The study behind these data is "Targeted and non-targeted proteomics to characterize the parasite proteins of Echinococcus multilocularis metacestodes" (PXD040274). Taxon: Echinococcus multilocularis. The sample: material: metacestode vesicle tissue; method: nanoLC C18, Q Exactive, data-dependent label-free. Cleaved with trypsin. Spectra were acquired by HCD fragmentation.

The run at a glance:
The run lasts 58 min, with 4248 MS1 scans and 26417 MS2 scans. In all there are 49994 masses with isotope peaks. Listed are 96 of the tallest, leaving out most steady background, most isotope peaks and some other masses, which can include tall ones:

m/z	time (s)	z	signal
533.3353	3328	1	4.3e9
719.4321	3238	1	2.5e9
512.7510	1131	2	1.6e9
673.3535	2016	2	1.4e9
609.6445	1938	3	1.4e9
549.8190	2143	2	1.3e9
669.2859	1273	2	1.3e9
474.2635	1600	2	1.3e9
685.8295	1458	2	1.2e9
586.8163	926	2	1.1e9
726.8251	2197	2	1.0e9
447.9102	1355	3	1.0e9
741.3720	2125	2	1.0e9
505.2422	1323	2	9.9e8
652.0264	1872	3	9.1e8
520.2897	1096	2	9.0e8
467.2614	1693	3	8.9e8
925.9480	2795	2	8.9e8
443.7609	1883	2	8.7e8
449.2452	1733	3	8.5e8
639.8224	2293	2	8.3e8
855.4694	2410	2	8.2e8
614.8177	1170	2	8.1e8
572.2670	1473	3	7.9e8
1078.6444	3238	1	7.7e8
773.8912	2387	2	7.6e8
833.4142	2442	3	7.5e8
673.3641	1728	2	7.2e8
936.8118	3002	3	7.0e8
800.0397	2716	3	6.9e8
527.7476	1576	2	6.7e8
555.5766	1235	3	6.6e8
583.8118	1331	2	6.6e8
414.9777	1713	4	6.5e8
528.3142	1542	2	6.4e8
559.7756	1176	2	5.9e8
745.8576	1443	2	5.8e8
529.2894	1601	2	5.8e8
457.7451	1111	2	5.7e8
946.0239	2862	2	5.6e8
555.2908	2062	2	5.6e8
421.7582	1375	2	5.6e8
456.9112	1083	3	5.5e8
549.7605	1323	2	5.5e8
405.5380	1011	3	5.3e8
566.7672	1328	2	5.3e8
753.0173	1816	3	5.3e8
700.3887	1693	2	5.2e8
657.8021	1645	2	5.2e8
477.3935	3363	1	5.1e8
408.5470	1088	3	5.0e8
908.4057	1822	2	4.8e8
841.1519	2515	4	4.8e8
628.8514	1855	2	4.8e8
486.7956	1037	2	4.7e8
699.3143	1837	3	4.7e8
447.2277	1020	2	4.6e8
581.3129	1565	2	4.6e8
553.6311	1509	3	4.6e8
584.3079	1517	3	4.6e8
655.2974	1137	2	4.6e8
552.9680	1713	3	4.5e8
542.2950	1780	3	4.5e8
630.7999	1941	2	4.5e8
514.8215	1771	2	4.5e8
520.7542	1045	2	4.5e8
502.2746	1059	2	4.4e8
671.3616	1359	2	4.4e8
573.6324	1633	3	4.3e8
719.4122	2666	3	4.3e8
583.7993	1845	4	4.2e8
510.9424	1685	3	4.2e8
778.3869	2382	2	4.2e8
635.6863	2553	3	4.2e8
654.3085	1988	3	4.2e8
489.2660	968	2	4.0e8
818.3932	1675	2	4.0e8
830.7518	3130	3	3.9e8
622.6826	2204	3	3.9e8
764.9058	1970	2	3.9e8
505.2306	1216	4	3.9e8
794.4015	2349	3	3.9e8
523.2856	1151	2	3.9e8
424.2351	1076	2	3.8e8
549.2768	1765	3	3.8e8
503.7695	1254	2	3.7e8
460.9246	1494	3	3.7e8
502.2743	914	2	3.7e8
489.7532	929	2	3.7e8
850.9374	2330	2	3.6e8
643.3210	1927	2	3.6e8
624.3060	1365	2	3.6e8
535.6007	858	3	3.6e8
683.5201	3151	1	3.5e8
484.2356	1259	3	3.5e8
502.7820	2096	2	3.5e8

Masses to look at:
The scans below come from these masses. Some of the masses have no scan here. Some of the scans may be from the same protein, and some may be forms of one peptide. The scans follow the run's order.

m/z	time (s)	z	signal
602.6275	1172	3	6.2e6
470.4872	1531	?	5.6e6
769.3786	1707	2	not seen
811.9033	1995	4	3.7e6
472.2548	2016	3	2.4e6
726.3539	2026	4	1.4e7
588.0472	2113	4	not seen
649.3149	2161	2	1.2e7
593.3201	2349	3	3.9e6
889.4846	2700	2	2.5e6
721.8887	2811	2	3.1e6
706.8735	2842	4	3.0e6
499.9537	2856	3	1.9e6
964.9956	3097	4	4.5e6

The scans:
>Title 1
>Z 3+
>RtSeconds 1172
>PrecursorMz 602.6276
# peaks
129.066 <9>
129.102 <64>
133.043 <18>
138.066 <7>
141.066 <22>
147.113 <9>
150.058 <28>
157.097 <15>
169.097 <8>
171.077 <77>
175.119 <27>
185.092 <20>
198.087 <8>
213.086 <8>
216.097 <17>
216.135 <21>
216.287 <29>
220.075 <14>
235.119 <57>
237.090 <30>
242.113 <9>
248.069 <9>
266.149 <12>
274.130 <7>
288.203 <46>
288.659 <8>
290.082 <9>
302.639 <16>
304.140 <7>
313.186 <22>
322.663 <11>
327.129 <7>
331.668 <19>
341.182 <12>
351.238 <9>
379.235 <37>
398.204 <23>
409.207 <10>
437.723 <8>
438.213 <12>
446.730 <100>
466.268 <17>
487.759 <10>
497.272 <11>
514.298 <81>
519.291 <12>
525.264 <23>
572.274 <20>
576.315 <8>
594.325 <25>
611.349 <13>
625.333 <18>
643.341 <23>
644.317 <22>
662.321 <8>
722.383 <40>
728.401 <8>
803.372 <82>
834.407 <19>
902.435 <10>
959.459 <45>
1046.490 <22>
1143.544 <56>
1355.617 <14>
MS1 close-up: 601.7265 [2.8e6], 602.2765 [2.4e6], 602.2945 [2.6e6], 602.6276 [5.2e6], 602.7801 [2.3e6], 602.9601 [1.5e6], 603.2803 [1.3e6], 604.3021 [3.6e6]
Best match: HPSKPDPSGVC(+57.02)EPELR with an M+1 precursor
Reliability: firm, 99%
Competing matches: nothing close
From: Retinoblastoma binding protein 4 (EmuJ_000088600, A0A087VXX2)
Identified fragments: {"y1": 175.119, "y2": 288.203, "y4": 514.298, "y5": 643.341, "y6": 803.372, "y7": 902.435, "y8": 959.459, "y9": 1046.490, "y10": 1143.544, "y10^2": 572.274, "y12": 1355.617, "y15^2": 834.407, "b2": 235.119, "b6": 662.321, "b6^2": 331.668, "y4-NH3": 497.272, "y5-H2O": 625.333, "b3-H2O": 304.140, "b6-H2O": 644.317, "b6-H2O^2": 322.663, "internal-GV-CO": 129.102, "internal-GV": 157.097, "internal-PS": 185.092, "internal-PD": 213.086, "internal-SK": 216.135, "internal-PSG": 242.113, "internal-C(+57.02)E": 290.082, "internal-PSK": 313.186, "internal-KPD": 341.182, "internal-PSKPD": 525.264, "imm. C(cam)": 133.043}

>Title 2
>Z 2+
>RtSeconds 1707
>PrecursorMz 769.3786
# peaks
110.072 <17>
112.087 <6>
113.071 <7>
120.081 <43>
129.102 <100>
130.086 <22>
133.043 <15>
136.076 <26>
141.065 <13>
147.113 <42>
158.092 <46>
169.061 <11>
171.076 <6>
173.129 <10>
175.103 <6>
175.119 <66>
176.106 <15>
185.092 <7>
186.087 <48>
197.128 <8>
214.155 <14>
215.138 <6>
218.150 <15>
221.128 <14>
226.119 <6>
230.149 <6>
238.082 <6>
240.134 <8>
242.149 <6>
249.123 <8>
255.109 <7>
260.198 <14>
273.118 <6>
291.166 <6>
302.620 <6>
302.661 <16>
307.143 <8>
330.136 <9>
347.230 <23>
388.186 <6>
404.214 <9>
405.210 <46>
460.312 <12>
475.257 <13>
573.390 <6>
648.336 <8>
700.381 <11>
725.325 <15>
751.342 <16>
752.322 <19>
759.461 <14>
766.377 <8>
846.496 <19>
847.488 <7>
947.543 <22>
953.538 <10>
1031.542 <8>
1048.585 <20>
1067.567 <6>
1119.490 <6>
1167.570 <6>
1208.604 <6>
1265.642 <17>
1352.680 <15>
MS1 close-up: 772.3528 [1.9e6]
Best match: NASGC(+57.02)TTSGELLSLK
Reliability: firm, 99%
Competing matches: nothing close
From: Exocyst complex component (EmuJ_000301200, A0A068XT56)
Identified fragments: {"y1": 147.113, "y2": 260.198, "y3": 347.230, "y4": 460.312, "y5": 573.390, "y7": 759.461, "y8": 846.496, "y9": 947.543, "y10": 1048.585, "y11": 1208.604, "y12": 1265.642, "y13": 1352.680, "b2": 186.087, "b3": 273.118, "b4": 330.136, "y1-H2O": 129.102, "y1-NH3": 130.086, "b2-NH3": 169.061, "b3-H2O": 255.109, "a2": 158.092, "imm. C(cam)": 133.043}

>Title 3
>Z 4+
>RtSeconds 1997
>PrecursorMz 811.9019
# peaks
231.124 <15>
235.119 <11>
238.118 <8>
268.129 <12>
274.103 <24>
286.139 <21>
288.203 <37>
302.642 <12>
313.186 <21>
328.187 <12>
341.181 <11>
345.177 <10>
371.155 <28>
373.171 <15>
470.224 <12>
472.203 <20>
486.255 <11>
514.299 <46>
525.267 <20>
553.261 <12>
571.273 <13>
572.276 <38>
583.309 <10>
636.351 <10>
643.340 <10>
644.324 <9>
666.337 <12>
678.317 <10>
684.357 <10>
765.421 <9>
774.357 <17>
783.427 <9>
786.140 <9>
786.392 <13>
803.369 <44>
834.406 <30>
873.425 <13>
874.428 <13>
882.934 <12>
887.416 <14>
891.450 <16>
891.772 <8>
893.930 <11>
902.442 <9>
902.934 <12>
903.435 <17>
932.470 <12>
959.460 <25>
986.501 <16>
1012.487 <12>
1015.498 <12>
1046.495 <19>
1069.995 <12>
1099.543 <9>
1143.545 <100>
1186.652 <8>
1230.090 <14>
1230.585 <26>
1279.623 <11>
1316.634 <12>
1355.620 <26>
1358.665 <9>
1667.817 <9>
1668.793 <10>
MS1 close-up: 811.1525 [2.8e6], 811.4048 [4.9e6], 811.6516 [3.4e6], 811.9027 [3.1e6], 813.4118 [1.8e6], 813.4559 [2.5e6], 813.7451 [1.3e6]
Best match: TPSADVLVFDYTKHPSKPDPSGVC(+57.02)EPELR with an M+3 precursor
Reliability: firm, 99%
Competing matches: nothing close
From: Retinoblastoma binding protein 4 (EmuJ_000088600, A0A087VXX2)
Identified fragments: {"y2": 288.203, "y4": 514.299, "y5": 643.340, "y6": 803.369, "y7": 902.442, "y8": 959.460, "y9": 1046.495, "y10": 1143.545, "y10^2": 572.276, "y12": 1355.620, "y12^2": 678.317, "y15": 1667.817, "y15^2": 834.406, "y16^2": 902.934, "y21^2": 1230.090, "y22^2": 1279.623, "b3": 286.139, "b5": 472.203, "b6": 571.273, "b7": 684.357, "b8": 783.427, "y16-H2O^2": 893.930, "b3-H2O": 268.129, "b6-H2O": 553.261, "b8-H2O": 765.421, "internal-HP": 235.119, "internal-SAD": 274.103, "internal-PSK": 313.186, "internal-DVL": 328.187, "internal-KPD": 341.181, "internal-PSAD": 371.155, "internal-SADV": 373.171, "internal-PSADV": 470.224, "internal-PSKPD": 525.267, "internal-PSADVL": 583.309, "y16^2 iso1": 903.435, "y21^2 iso1": 1230.585}

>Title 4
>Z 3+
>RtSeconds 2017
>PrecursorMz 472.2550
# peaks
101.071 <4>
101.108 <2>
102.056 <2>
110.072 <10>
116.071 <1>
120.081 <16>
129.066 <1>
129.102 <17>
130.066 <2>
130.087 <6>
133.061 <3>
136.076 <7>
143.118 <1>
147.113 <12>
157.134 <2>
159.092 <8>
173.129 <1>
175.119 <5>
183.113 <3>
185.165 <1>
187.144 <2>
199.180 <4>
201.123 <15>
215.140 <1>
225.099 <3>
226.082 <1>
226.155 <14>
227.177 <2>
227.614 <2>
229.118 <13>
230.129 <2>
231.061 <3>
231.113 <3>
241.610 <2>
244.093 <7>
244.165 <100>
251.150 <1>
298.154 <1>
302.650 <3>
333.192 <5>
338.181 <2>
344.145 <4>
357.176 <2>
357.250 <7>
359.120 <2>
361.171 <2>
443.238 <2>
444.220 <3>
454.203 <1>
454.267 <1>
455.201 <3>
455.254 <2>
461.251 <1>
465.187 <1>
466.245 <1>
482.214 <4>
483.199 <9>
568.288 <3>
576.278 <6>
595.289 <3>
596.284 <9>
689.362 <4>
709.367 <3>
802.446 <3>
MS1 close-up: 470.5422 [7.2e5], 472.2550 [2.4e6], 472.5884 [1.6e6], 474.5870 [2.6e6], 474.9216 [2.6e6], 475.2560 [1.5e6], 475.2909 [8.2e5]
Best match: QFSHLLIDQWK
Reliability: firm, 99%
Competing matches: nothing close
From: Exocyst complex component (EmuJ_000301200, A0A068XT56)
Identified fragments: {"y1": 147.113, "y2": 333.192, "y3": 461.251, "y4": 576.278, "y5": 689.362, "y6": 802.446, "y1-H2O": 129.102, "y1-NH3": 130.087, "y3-H2O": 443.238, "y3-NH3": 444.220, "b4-H2O": 482.214, "b4-NH3": 483.199, "b4-H2O^2": 241.610, "b5-NH3": 596.284, "b5-H2O^2": 298.154, "b6-NH3": 709.367, "a1": 101.071, "internal-SHL": 338.181, "internal-IDQ": 357.176, "imm. K": 101.108, "imm. H": 110.072, "imm. F": 120.081, "imm. W": 159.092}

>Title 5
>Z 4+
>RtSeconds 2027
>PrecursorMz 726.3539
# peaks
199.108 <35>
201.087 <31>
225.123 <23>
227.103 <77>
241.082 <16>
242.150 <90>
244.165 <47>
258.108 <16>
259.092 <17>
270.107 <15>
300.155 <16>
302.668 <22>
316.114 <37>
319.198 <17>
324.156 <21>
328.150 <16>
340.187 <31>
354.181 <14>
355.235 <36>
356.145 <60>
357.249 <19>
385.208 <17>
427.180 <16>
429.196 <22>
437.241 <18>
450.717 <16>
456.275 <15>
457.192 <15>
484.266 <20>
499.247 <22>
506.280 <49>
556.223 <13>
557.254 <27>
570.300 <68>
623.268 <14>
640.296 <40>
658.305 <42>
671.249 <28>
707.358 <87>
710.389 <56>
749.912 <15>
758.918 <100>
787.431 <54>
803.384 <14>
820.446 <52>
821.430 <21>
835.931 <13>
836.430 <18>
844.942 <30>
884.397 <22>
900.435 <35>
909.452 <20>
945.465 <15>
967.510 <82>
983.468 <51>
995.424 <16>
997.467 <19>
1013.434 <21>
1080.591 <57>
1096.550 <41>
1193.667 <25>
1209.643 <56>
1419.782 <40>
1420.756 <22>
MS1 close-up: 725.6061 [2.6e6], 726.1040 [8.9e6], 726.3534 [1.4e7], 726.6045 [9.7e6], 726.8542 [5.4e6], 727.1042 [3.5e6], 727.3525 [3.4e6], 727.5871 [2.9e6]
Best match: IGEEQTPEEAEDGPPELLFIHGGHTAK with an M+1 precursor
Reliability: firm, 99%
Competing matches: nothing close
From: Retinoblastoma binding protein 4 (EmuJ_000088600, A0A087VXX2)
Identified fragments: {"y3": 319.198, "y6": 570.300, "y7": 707.358, "y7^2": 354.181, "y8": 820.446, "y9": 967.510, "y9^2": 484.266, "y10": 1080.591, "y11": 1193.667, "y13": 1419.782, "y13^2": 710.389, "y14^2": 758.918, "y14^3": 506.280, "y15^2": 787.431, "y16^2": 844.942, "y17^2": 909.452, "b3": 300.155, "b4": 429.196, "b5": 557.254, "b6": 658.305, "b8": 884.397, "b9": 1013.434, "y14-H2O^2": 749.912, "y16-H2O^2": 835.931, "y16-NH3^2": 836.430, "b6-H2O": 640.296, "b9-H2O": 995.424, "internal-TP": 199.108, "internal-EA": 201.087, "internal-PE": 227.103, "internal-EE-H2O": 241.082, "internal-EQ": 258.108, "internal-EE": 259.092, "internal-DGP": 270.107, "internal-GEE": 316.114, "internal-PPE": 324.156, "internal-TPE": 328.150, "internal-PEL": 340.187, "internal-PEE": 356.145, "internal-PEEA": 427.180, "internal-PPEL": 437.241, "internal-TPEE": 457.192, "internal-PEEAE": 556.223, "internal-PEEAED": 671.249}

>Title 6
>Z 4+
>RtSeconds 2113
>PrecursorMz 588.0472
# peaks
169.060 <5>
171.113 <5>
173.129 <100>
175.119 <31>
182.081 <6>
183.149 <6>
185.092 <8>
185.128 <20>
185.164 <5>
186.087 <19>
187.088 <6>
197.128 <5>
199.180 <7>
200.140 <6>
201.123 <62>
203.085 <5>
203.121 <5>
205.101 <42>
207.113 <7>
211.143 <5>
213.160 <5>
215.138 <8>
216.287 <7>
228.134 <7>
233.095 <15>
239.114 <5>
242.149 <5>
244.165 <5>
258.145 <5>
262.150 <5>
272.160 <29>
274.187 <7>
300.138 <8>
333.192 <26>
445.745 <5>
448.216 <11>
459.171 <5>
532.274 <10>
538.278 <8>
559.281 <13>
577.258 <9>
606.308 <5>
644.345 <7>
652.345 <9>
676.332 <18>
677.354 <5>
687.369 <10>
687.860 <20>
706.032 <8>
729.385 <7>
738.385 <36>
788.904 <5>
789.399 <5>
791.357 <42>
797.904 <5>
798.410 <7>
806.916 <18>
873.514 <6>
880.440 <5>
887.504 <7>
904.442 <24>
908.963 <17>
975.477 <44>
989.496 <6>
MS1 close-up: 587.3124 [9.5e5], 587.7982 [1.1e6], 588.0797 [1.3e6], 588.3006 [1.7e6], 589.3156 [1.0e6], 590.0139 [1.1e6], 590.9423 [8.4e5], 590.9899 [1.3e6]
Best match: TMANLGFHTAGLNEMVETVRR with an M+2 precursor
Reliability: good, 85%
Competing matches: another sequence or form (speculative, 15%)
From: Exocyst complex component (EmuJ_000301200, A0A068XT56)
Identified fragments: {"y1": 175.119, "y7^2": 445.745, "y11^2": 652.345, "y12^2": 687.860, "y13^2": 738.385, "y14^2": 806.916, "y14^3": 538.278, "y15^2": 880.440, "y16^2": 908.963, "y16^3": 606.308, "b2": 233.095, "y13-H2O^2": 729.385, "y14-H2O^2": 797.904, "y14-NH3^2": 798.410, "a2": 205.101, "internal-AGL": 242.149}

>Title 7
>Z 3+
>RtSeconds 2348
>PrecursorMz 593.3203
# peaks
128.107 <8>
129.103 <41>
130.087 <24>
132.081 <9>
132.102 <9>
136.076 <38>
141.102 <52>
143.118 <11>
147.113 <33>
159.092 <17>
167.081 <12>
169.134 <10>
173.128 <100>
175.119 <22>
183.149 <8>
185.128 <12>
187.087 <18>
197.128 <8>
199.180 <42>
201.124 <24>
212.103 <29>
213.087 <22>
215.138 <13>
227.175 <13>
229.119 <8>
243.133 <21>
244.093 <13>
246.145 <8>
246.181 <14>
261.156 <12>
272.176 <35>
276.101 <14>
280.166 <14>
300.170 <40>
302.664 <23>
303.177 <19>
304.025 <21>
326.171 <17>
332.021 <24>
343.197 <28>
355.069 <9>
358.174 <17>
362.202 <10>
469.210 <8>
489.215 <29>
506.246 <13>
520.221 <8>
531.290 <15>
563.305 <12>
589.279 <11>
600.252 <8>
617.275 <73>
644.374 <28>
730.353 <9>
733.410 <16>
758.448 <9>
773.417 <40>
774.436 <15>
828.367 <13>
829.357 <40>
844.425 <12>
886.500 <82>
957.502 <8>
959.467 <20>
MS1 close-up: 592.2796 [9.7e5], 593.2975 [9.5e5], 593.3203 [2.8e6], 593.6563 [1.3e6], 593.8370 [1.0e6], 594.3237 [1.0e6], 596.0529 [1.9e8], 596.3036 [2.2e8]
Best match: SILELQHLTAFYTNK
Reliability: good, 90%
Competing matches: nothing close
From: Tropomyosin (EmuJ_000943600, A0A068YHD3)
Identified fragments: {"y1": 147.113, "y2": 261.156, "y3": 362.202, "y7": 844.425, "y8": 957.502, "b2": 201.124, "y1-H2O": 129.103, "y1-NH3": 130.087, "a2": 173.128, "imm. Y": 136.076}

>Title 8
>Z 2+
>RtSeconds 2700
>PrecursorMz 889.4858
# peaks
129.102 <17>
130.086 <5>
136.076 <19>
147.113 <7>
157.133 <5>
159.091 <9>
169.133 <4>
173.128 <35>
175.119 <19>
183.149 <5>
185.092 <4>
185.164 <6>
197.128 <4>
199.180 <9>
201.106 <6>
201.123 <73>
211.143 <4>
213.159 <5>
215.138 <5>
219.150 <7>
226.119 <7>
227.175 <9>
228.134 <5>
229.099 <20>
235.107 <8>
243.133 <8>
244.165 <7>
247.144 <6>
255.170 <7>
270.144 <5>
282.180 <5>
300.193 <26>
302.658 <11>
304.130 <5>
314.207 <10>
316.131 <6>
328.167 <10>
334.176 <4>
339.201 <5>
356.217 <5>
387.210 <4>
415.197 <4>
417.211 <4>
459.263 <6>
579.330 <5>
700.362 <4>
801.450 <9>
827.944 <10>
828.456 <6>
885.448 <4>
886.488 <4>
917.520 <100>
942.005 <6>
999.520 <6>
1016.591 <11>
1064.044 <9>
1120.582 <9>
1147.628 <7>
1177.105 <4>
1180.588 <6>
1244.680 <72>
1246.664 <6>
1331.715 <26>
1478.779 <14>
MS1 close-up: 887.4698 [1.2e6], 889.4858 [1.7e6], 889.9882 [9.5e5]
Best match: SLVFSPMVPQIYAAVR
Reliability: firm, 99%
Competing matches: nothing close
From: Exocyst complex component (EmuJ_000301200, A0A068XT56)
Identified fragments: {"y1": 175.119, "y5": 579.330, "y8": 917.520, "y8^2": 459.263, "y9": 1016.591, "y10": 1147.628, "y11": 1244.680, "y12": 1331.715, "y13": 1478.779, "b2": 201.123, "b3": 300.193, "b3-H2O": 282.180, "a2": 173.128, "internal-VP-CO": 169.133, "internal-SP": 185.092, "internal-LV-CO": 185.164, "internal-VP": 197.128, "internal-PM-CO": 201.106, "internal-LV": 213.159, "internal-VF-CO": 219.150, "internal-PQ": 226.119, "internal-PM": 229.099, "internal-FS": 235.107, "internal-VF": 247.144, "internal-SPM": 316.131, "internal-PMV": 328.167, "internal-VFS": 334.176, "internal-PQI": 339.201, "imm. Y": 136.076}

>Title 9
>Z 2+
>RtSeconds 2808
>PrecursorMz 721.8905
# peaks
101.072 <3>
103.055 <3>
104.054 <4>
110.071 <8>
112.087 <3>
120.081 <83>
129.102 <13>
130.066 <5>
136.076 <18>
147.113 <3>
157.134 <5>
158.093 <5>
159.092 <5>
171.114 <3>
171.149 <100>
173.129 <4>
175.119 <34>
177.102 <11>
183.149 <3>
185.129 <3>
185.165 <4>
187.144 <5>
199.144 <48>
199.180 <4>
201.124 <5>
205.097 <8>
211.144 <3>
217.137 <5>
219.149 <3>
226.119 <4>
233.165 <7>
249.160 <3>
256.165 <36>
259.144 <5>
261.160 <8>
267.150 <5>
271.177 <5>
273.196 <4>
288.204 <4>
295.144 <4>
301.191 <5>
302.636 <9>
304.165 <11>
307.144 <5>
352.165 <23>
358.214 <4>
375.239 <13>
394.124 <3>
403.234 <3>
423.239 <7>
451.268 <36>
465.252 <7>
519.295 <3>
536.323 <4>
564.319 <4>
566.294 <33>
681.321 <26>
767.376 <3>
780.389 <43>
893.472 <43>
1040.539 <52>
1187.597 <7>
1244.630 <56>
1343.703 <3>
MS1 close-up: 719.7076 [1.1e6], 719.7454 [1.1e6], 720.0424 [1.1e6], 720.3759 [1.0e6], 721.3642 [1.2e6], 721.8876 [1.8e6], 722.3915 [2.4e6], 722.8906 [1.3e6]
Best match: VVGFFLVDDYLR
Reliability: firm, 99%
Competing matches: nothing close
From: Exocyst complex component (EmuJ_000301200, A0A068XT56)
Identified fragments: {"y1": 175.119, "y2": 288.204, "y3": 451.268, "y4": 566.294, "y5": 681.321, "y6": 780.389, "y7": 893.472, "y8": 1040.539, "y10": 1244.630, "y11": 1343.703, "b2": 199.144, "b3": 256.165, "b4": 403.234, "y1-NH3": 158.093, "y2-NH3": 271.177, "a2": 171.149, "a4": 375.239, "internal-GF-CO": 177.102, "internal-GF": 205.097, "internal-FL-CO": 233.165, "internal-FL": 261.160, "internal-FF-CO": 267.150, "internal-FF": 295.144, "internal-VGF": 304.165, "internal-GFF": 352.165, "internal-DDY": 394.124, "internal-GFFL": 465.252, "imm. R-NH3": 112.087, "imm. F": 120.081, "imm. Y": 136.076}

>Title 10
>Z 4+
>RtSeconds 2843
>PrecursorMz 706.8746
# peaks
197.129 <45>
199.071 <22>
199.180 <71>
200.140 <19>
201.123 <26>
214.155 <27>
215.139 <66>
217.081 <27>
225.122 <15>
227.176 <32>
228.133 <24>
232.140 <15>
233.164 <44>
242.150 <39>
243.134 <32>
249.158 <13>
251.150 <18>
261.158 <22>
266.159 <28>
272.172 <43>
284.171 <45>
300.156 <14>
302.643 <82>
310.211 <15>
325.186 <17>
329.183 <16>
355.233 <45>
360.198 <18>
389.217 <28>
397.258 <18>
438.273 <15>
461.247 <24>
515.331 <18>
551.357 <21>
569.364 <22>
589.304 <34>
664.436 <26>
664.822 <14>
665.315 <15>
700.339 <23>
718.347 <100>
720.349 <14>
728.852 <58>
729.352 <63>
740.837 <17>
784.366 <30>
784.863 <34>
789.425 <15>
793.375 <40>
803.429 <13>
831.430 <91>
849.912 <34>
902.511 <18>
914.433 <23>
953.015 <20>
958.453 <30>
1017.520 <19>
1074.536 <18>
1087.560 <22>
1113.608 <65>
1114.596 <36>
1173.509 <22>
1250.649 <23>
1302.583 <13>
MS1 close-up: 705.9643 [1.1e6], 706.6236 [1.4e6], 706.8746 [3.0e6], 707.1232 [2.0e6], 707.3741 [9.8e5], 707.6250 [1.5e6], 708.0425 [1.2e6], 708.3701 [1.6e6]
Best match: LIQLTINLSELEGAC(+57.02)EHLQTYLHK with an M+1 precursor
Reliability: firm, 98%
Competing matches: nothing close
From: Exocyst complex component (EmuJ_000301200, A0A068XT56)
Identified fragments: {"y2": 284.171, "y3": 397.258, "y6": 789.425, "y7": 902.511, "y10^2": 664.822, "y11^2": 700.339, "y12^2": 728.852, "y13^2": 793.375, "y14^2": 849.912, "y15^2": 914.433, "b2": 227.176, "b3": 355.233, "b5": 569.364, "y2-H2O": 266.159, "y12-NH3^2": 720.349, "y13-H2O^2": 784.366, "y13-NH3^2": 784.863, "b5-H2O": 551.357, "b6-H2O": 664.436, "a2": 199.180, "internal-LEG": 300.156, "internal-TIN": 329.183, "y12^2 iso1": 729.352}

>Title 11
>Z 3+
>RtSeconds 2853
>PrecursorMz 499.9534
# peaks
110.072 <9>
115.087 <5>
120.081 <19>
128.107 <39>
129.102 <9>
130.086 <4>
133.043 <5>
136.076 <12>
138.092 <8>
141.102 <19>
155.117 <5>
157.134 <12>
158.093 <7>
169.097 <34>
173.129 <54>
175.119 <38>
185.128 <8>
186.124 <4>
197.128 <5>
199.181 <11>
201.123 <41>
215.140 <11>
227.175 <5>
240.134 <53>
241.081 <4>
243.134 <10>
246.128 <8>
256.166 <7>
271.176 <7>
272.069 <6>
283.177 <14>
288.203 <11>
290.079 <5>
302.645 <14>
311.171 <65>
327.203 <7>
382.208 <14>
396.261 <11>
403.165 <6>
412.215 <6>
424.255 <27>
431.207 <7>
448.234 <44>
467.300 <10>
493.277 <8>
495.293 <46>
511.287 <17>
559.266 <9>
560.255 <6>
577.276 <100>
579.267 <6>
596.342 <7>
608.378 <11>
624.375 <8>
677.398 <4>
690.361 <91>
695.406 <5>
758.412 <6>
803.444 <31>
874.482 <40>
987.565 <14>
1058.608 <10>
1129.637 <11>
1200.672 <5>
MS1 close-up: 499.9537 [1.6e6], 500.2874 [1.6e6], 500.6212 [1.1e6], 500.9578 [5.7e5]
Best match: VTPAAAIALLEC(+57.02)IR
Reliability: firm, 99%
Competing matches: nothing close
From: Exocyst complex component (EmuJ_000301200, A0A068XT56)
Identified fragments: {"y1": 175.119, "y2": 288.203, "y3": 448.234, "y4": 577.276, "y5": 690.361, "y6": 803.444, "y7": 874.482, "y8": 987.565, "y9": 1058.608, "y10": 1129.637, "y11": 1200.672, "b2": 201.123, "b6": 511.287, "b7": 624.375, "b8": 695.406, "y1-NH3": 158.093, "y2-NH3": 271.176, "y3-NH3": 431.207, "y4-H2O": 559.266, "y4-NH3": 560.255, "b6-H2O": 493.277, "b8-H2O": 677.398, "a2": 173.129, "internal-PA-CO": 141.102, "internal-AI-CO": 157.134, "internal-PA": 169.097, "internal-AI": 185.128, "internal-LL-CO": 199.181, "internal-LE-CO": 215.140, "internal-LL": 227.175, "internal-PAA": 240.134, "internal-LE": 243.134, "internal-AAI": 256.166, "internal-EC(+57.02)-H2O": 272.069, "internal-EC(+57.02)": 290.079, "internal-PAAA": 311.171, "internal-AAAI": 327.203, "internal-LEC(+57.02)": 403.165, "internal-PAAAI": 424.255, "internal-PAAAIA": 495.293, "imm. C(cam)": 133.043}

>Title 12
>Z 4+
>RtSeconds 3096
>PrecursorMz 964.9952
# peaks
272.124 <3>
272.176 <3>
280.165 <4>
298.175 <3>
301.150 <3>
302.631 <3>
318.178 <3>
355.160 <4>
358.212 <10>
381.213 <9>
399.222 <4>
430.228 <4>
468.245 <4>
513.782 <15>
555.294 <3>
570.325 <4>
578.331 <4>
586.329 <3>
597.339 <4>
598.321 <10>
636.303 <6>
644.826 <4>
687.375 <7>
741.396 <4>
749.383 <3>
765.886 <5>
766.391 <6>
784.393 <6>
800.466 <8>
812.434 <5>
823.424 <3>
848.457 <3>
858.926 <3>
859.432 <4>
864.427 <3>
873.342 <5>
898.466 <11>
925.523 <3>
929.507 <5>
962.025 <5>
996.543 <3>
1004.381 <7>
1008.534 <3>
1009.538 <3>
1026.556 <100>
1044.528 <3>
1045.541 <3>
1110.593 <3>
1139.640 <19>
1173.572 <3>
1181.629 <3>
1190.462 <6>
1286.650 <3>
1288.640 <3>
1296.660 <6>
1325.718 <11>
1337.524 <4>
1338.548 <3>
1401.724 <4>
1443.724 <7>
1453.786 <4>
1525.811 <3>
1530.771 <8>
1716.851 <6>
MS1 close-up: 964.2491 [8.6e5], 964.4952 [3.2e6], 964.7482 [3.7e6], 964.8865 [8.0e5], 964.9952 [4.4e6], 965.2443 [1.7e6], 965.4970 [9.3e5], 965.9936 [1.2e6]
Best match: NTPFLYDLVMTHALEWPSLTAQWLPEITRPEGK with an M+3 precursor
Reliability: fair, 80%
Competing matches: N(+0.98)TPFLYDLVMTHALEWPSLTAQWLPEITRPEGK with an M+2 precursor (speculative, 10%)
Deamidation and a 13C precursor both add about 1 Da.
From: Retinoblastoma binding protein 4 (EmuJ_000088600, A0A087VXX2)
Identified fragments for the leading candidate: {"y4": 430.228, "y5": 586.329, "y6": 687.375, "y7": 800.466, "y8": 929.507, "y9": 1026.556, "y9^2": 513.782, "y10": 1139.640, "y10^2": 570.325, "y11": 1325.718, "y12": 1453.786, "y17^2": 962.025, "y9-H2O": 1008.534, "y9-NH3": 1009.538, "y19-H2O^2": 1110.593, "b5-H2O": 555.294, "b9-H2O": 1045.541, "b15-H2O^2": 864.427, "internal-PSL-H2O": 280.165, "internal-PSL": 298.175, "internal-TAQ": 301.150, "internal-PFL": 358.212, "internal-PSLT": 399.222, "internal-PEITR": 597.339, "internal-PSLTAQ": 598.321, "internal-PFLYD": 636.303, "internal-PFLYDL": 749.383}

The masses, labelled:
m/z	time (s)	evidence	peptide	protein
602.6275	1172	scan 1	HPSKPDPSGVC(+57.02)EPELR with an M+1 precursor	Retinoblastoma binding protein 4 (A0A087VXX2)
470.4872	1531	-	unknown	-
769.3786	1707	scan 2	NASGC(+57.02)TTSGELLSLK	Exocyst complex component (A0A068XT56)
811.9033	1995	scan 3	TPSADVLVFDYTKHPSKPDPSGVC(+57.02)EPELR with an M+3 precursor	Retinoblastoma binding protein 4 (A0A087VXX2)
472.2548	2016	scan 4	QFSHLLIDQWK	Exocyst complex component (A0A068XT56)
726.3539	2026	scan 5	IGEEQTPEEAEDGPPELLFIHGGHTAK with an M+1 precursor	Retinoblastoma binding protein 4 (A0A087VXX2)
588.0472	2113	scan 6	TMANLGFHTAGLNEMVETVRR with an M+2 precursor	Exocyst complex component (A0A068XT56)
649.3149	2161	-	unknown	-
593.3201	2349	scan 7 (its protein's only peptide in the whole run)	SILELQHLTAFYTNK	Tropomyosin (A0A068YHD3) (rests on one peptide)
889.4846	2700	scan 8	SLVFSPMVPQIYAAVR	Exocyst complex component (A0A068XT56)
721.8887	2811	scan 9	VVGFFLVDDYLR	Exocyst complex component (A0A068XT56)
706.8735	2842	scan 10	LIQLTINLSELEGAC(+57.02)EHLQTYLHK with an M+1 precursor	Exocyst complex component (A0A068XT56)
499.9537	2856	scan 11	VTPAAAIALLEC(+57.02)IR	Exocyst complex component (A0A068XT56)
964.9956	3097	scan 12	NTPFLYDLVMTHALEWPSLTAQWLPEITRPEGK with an M+3 precursor (uncertain)	Retinoblastoma binding protein 4 (A0A087VXX2)

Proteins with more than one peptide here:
- Scans 1, 3, 5 and 12: 4 peptides of Retinoblastoma binding protein 4 (EmuJ_000088600, A0A087VXX2). These scans cover residues 26-58, 143-171 and 360-386 of its 431 residues.
- Scans 2, 4, 6, 8, 9, 10 and 11: 7 peptides of Exocyst complex component (EmuJ_000301200, A0A068XT56). These scans cover residues 396-407, 450-464, 473-504, 550-565, 621-644 and 874-887 of its 936 residues.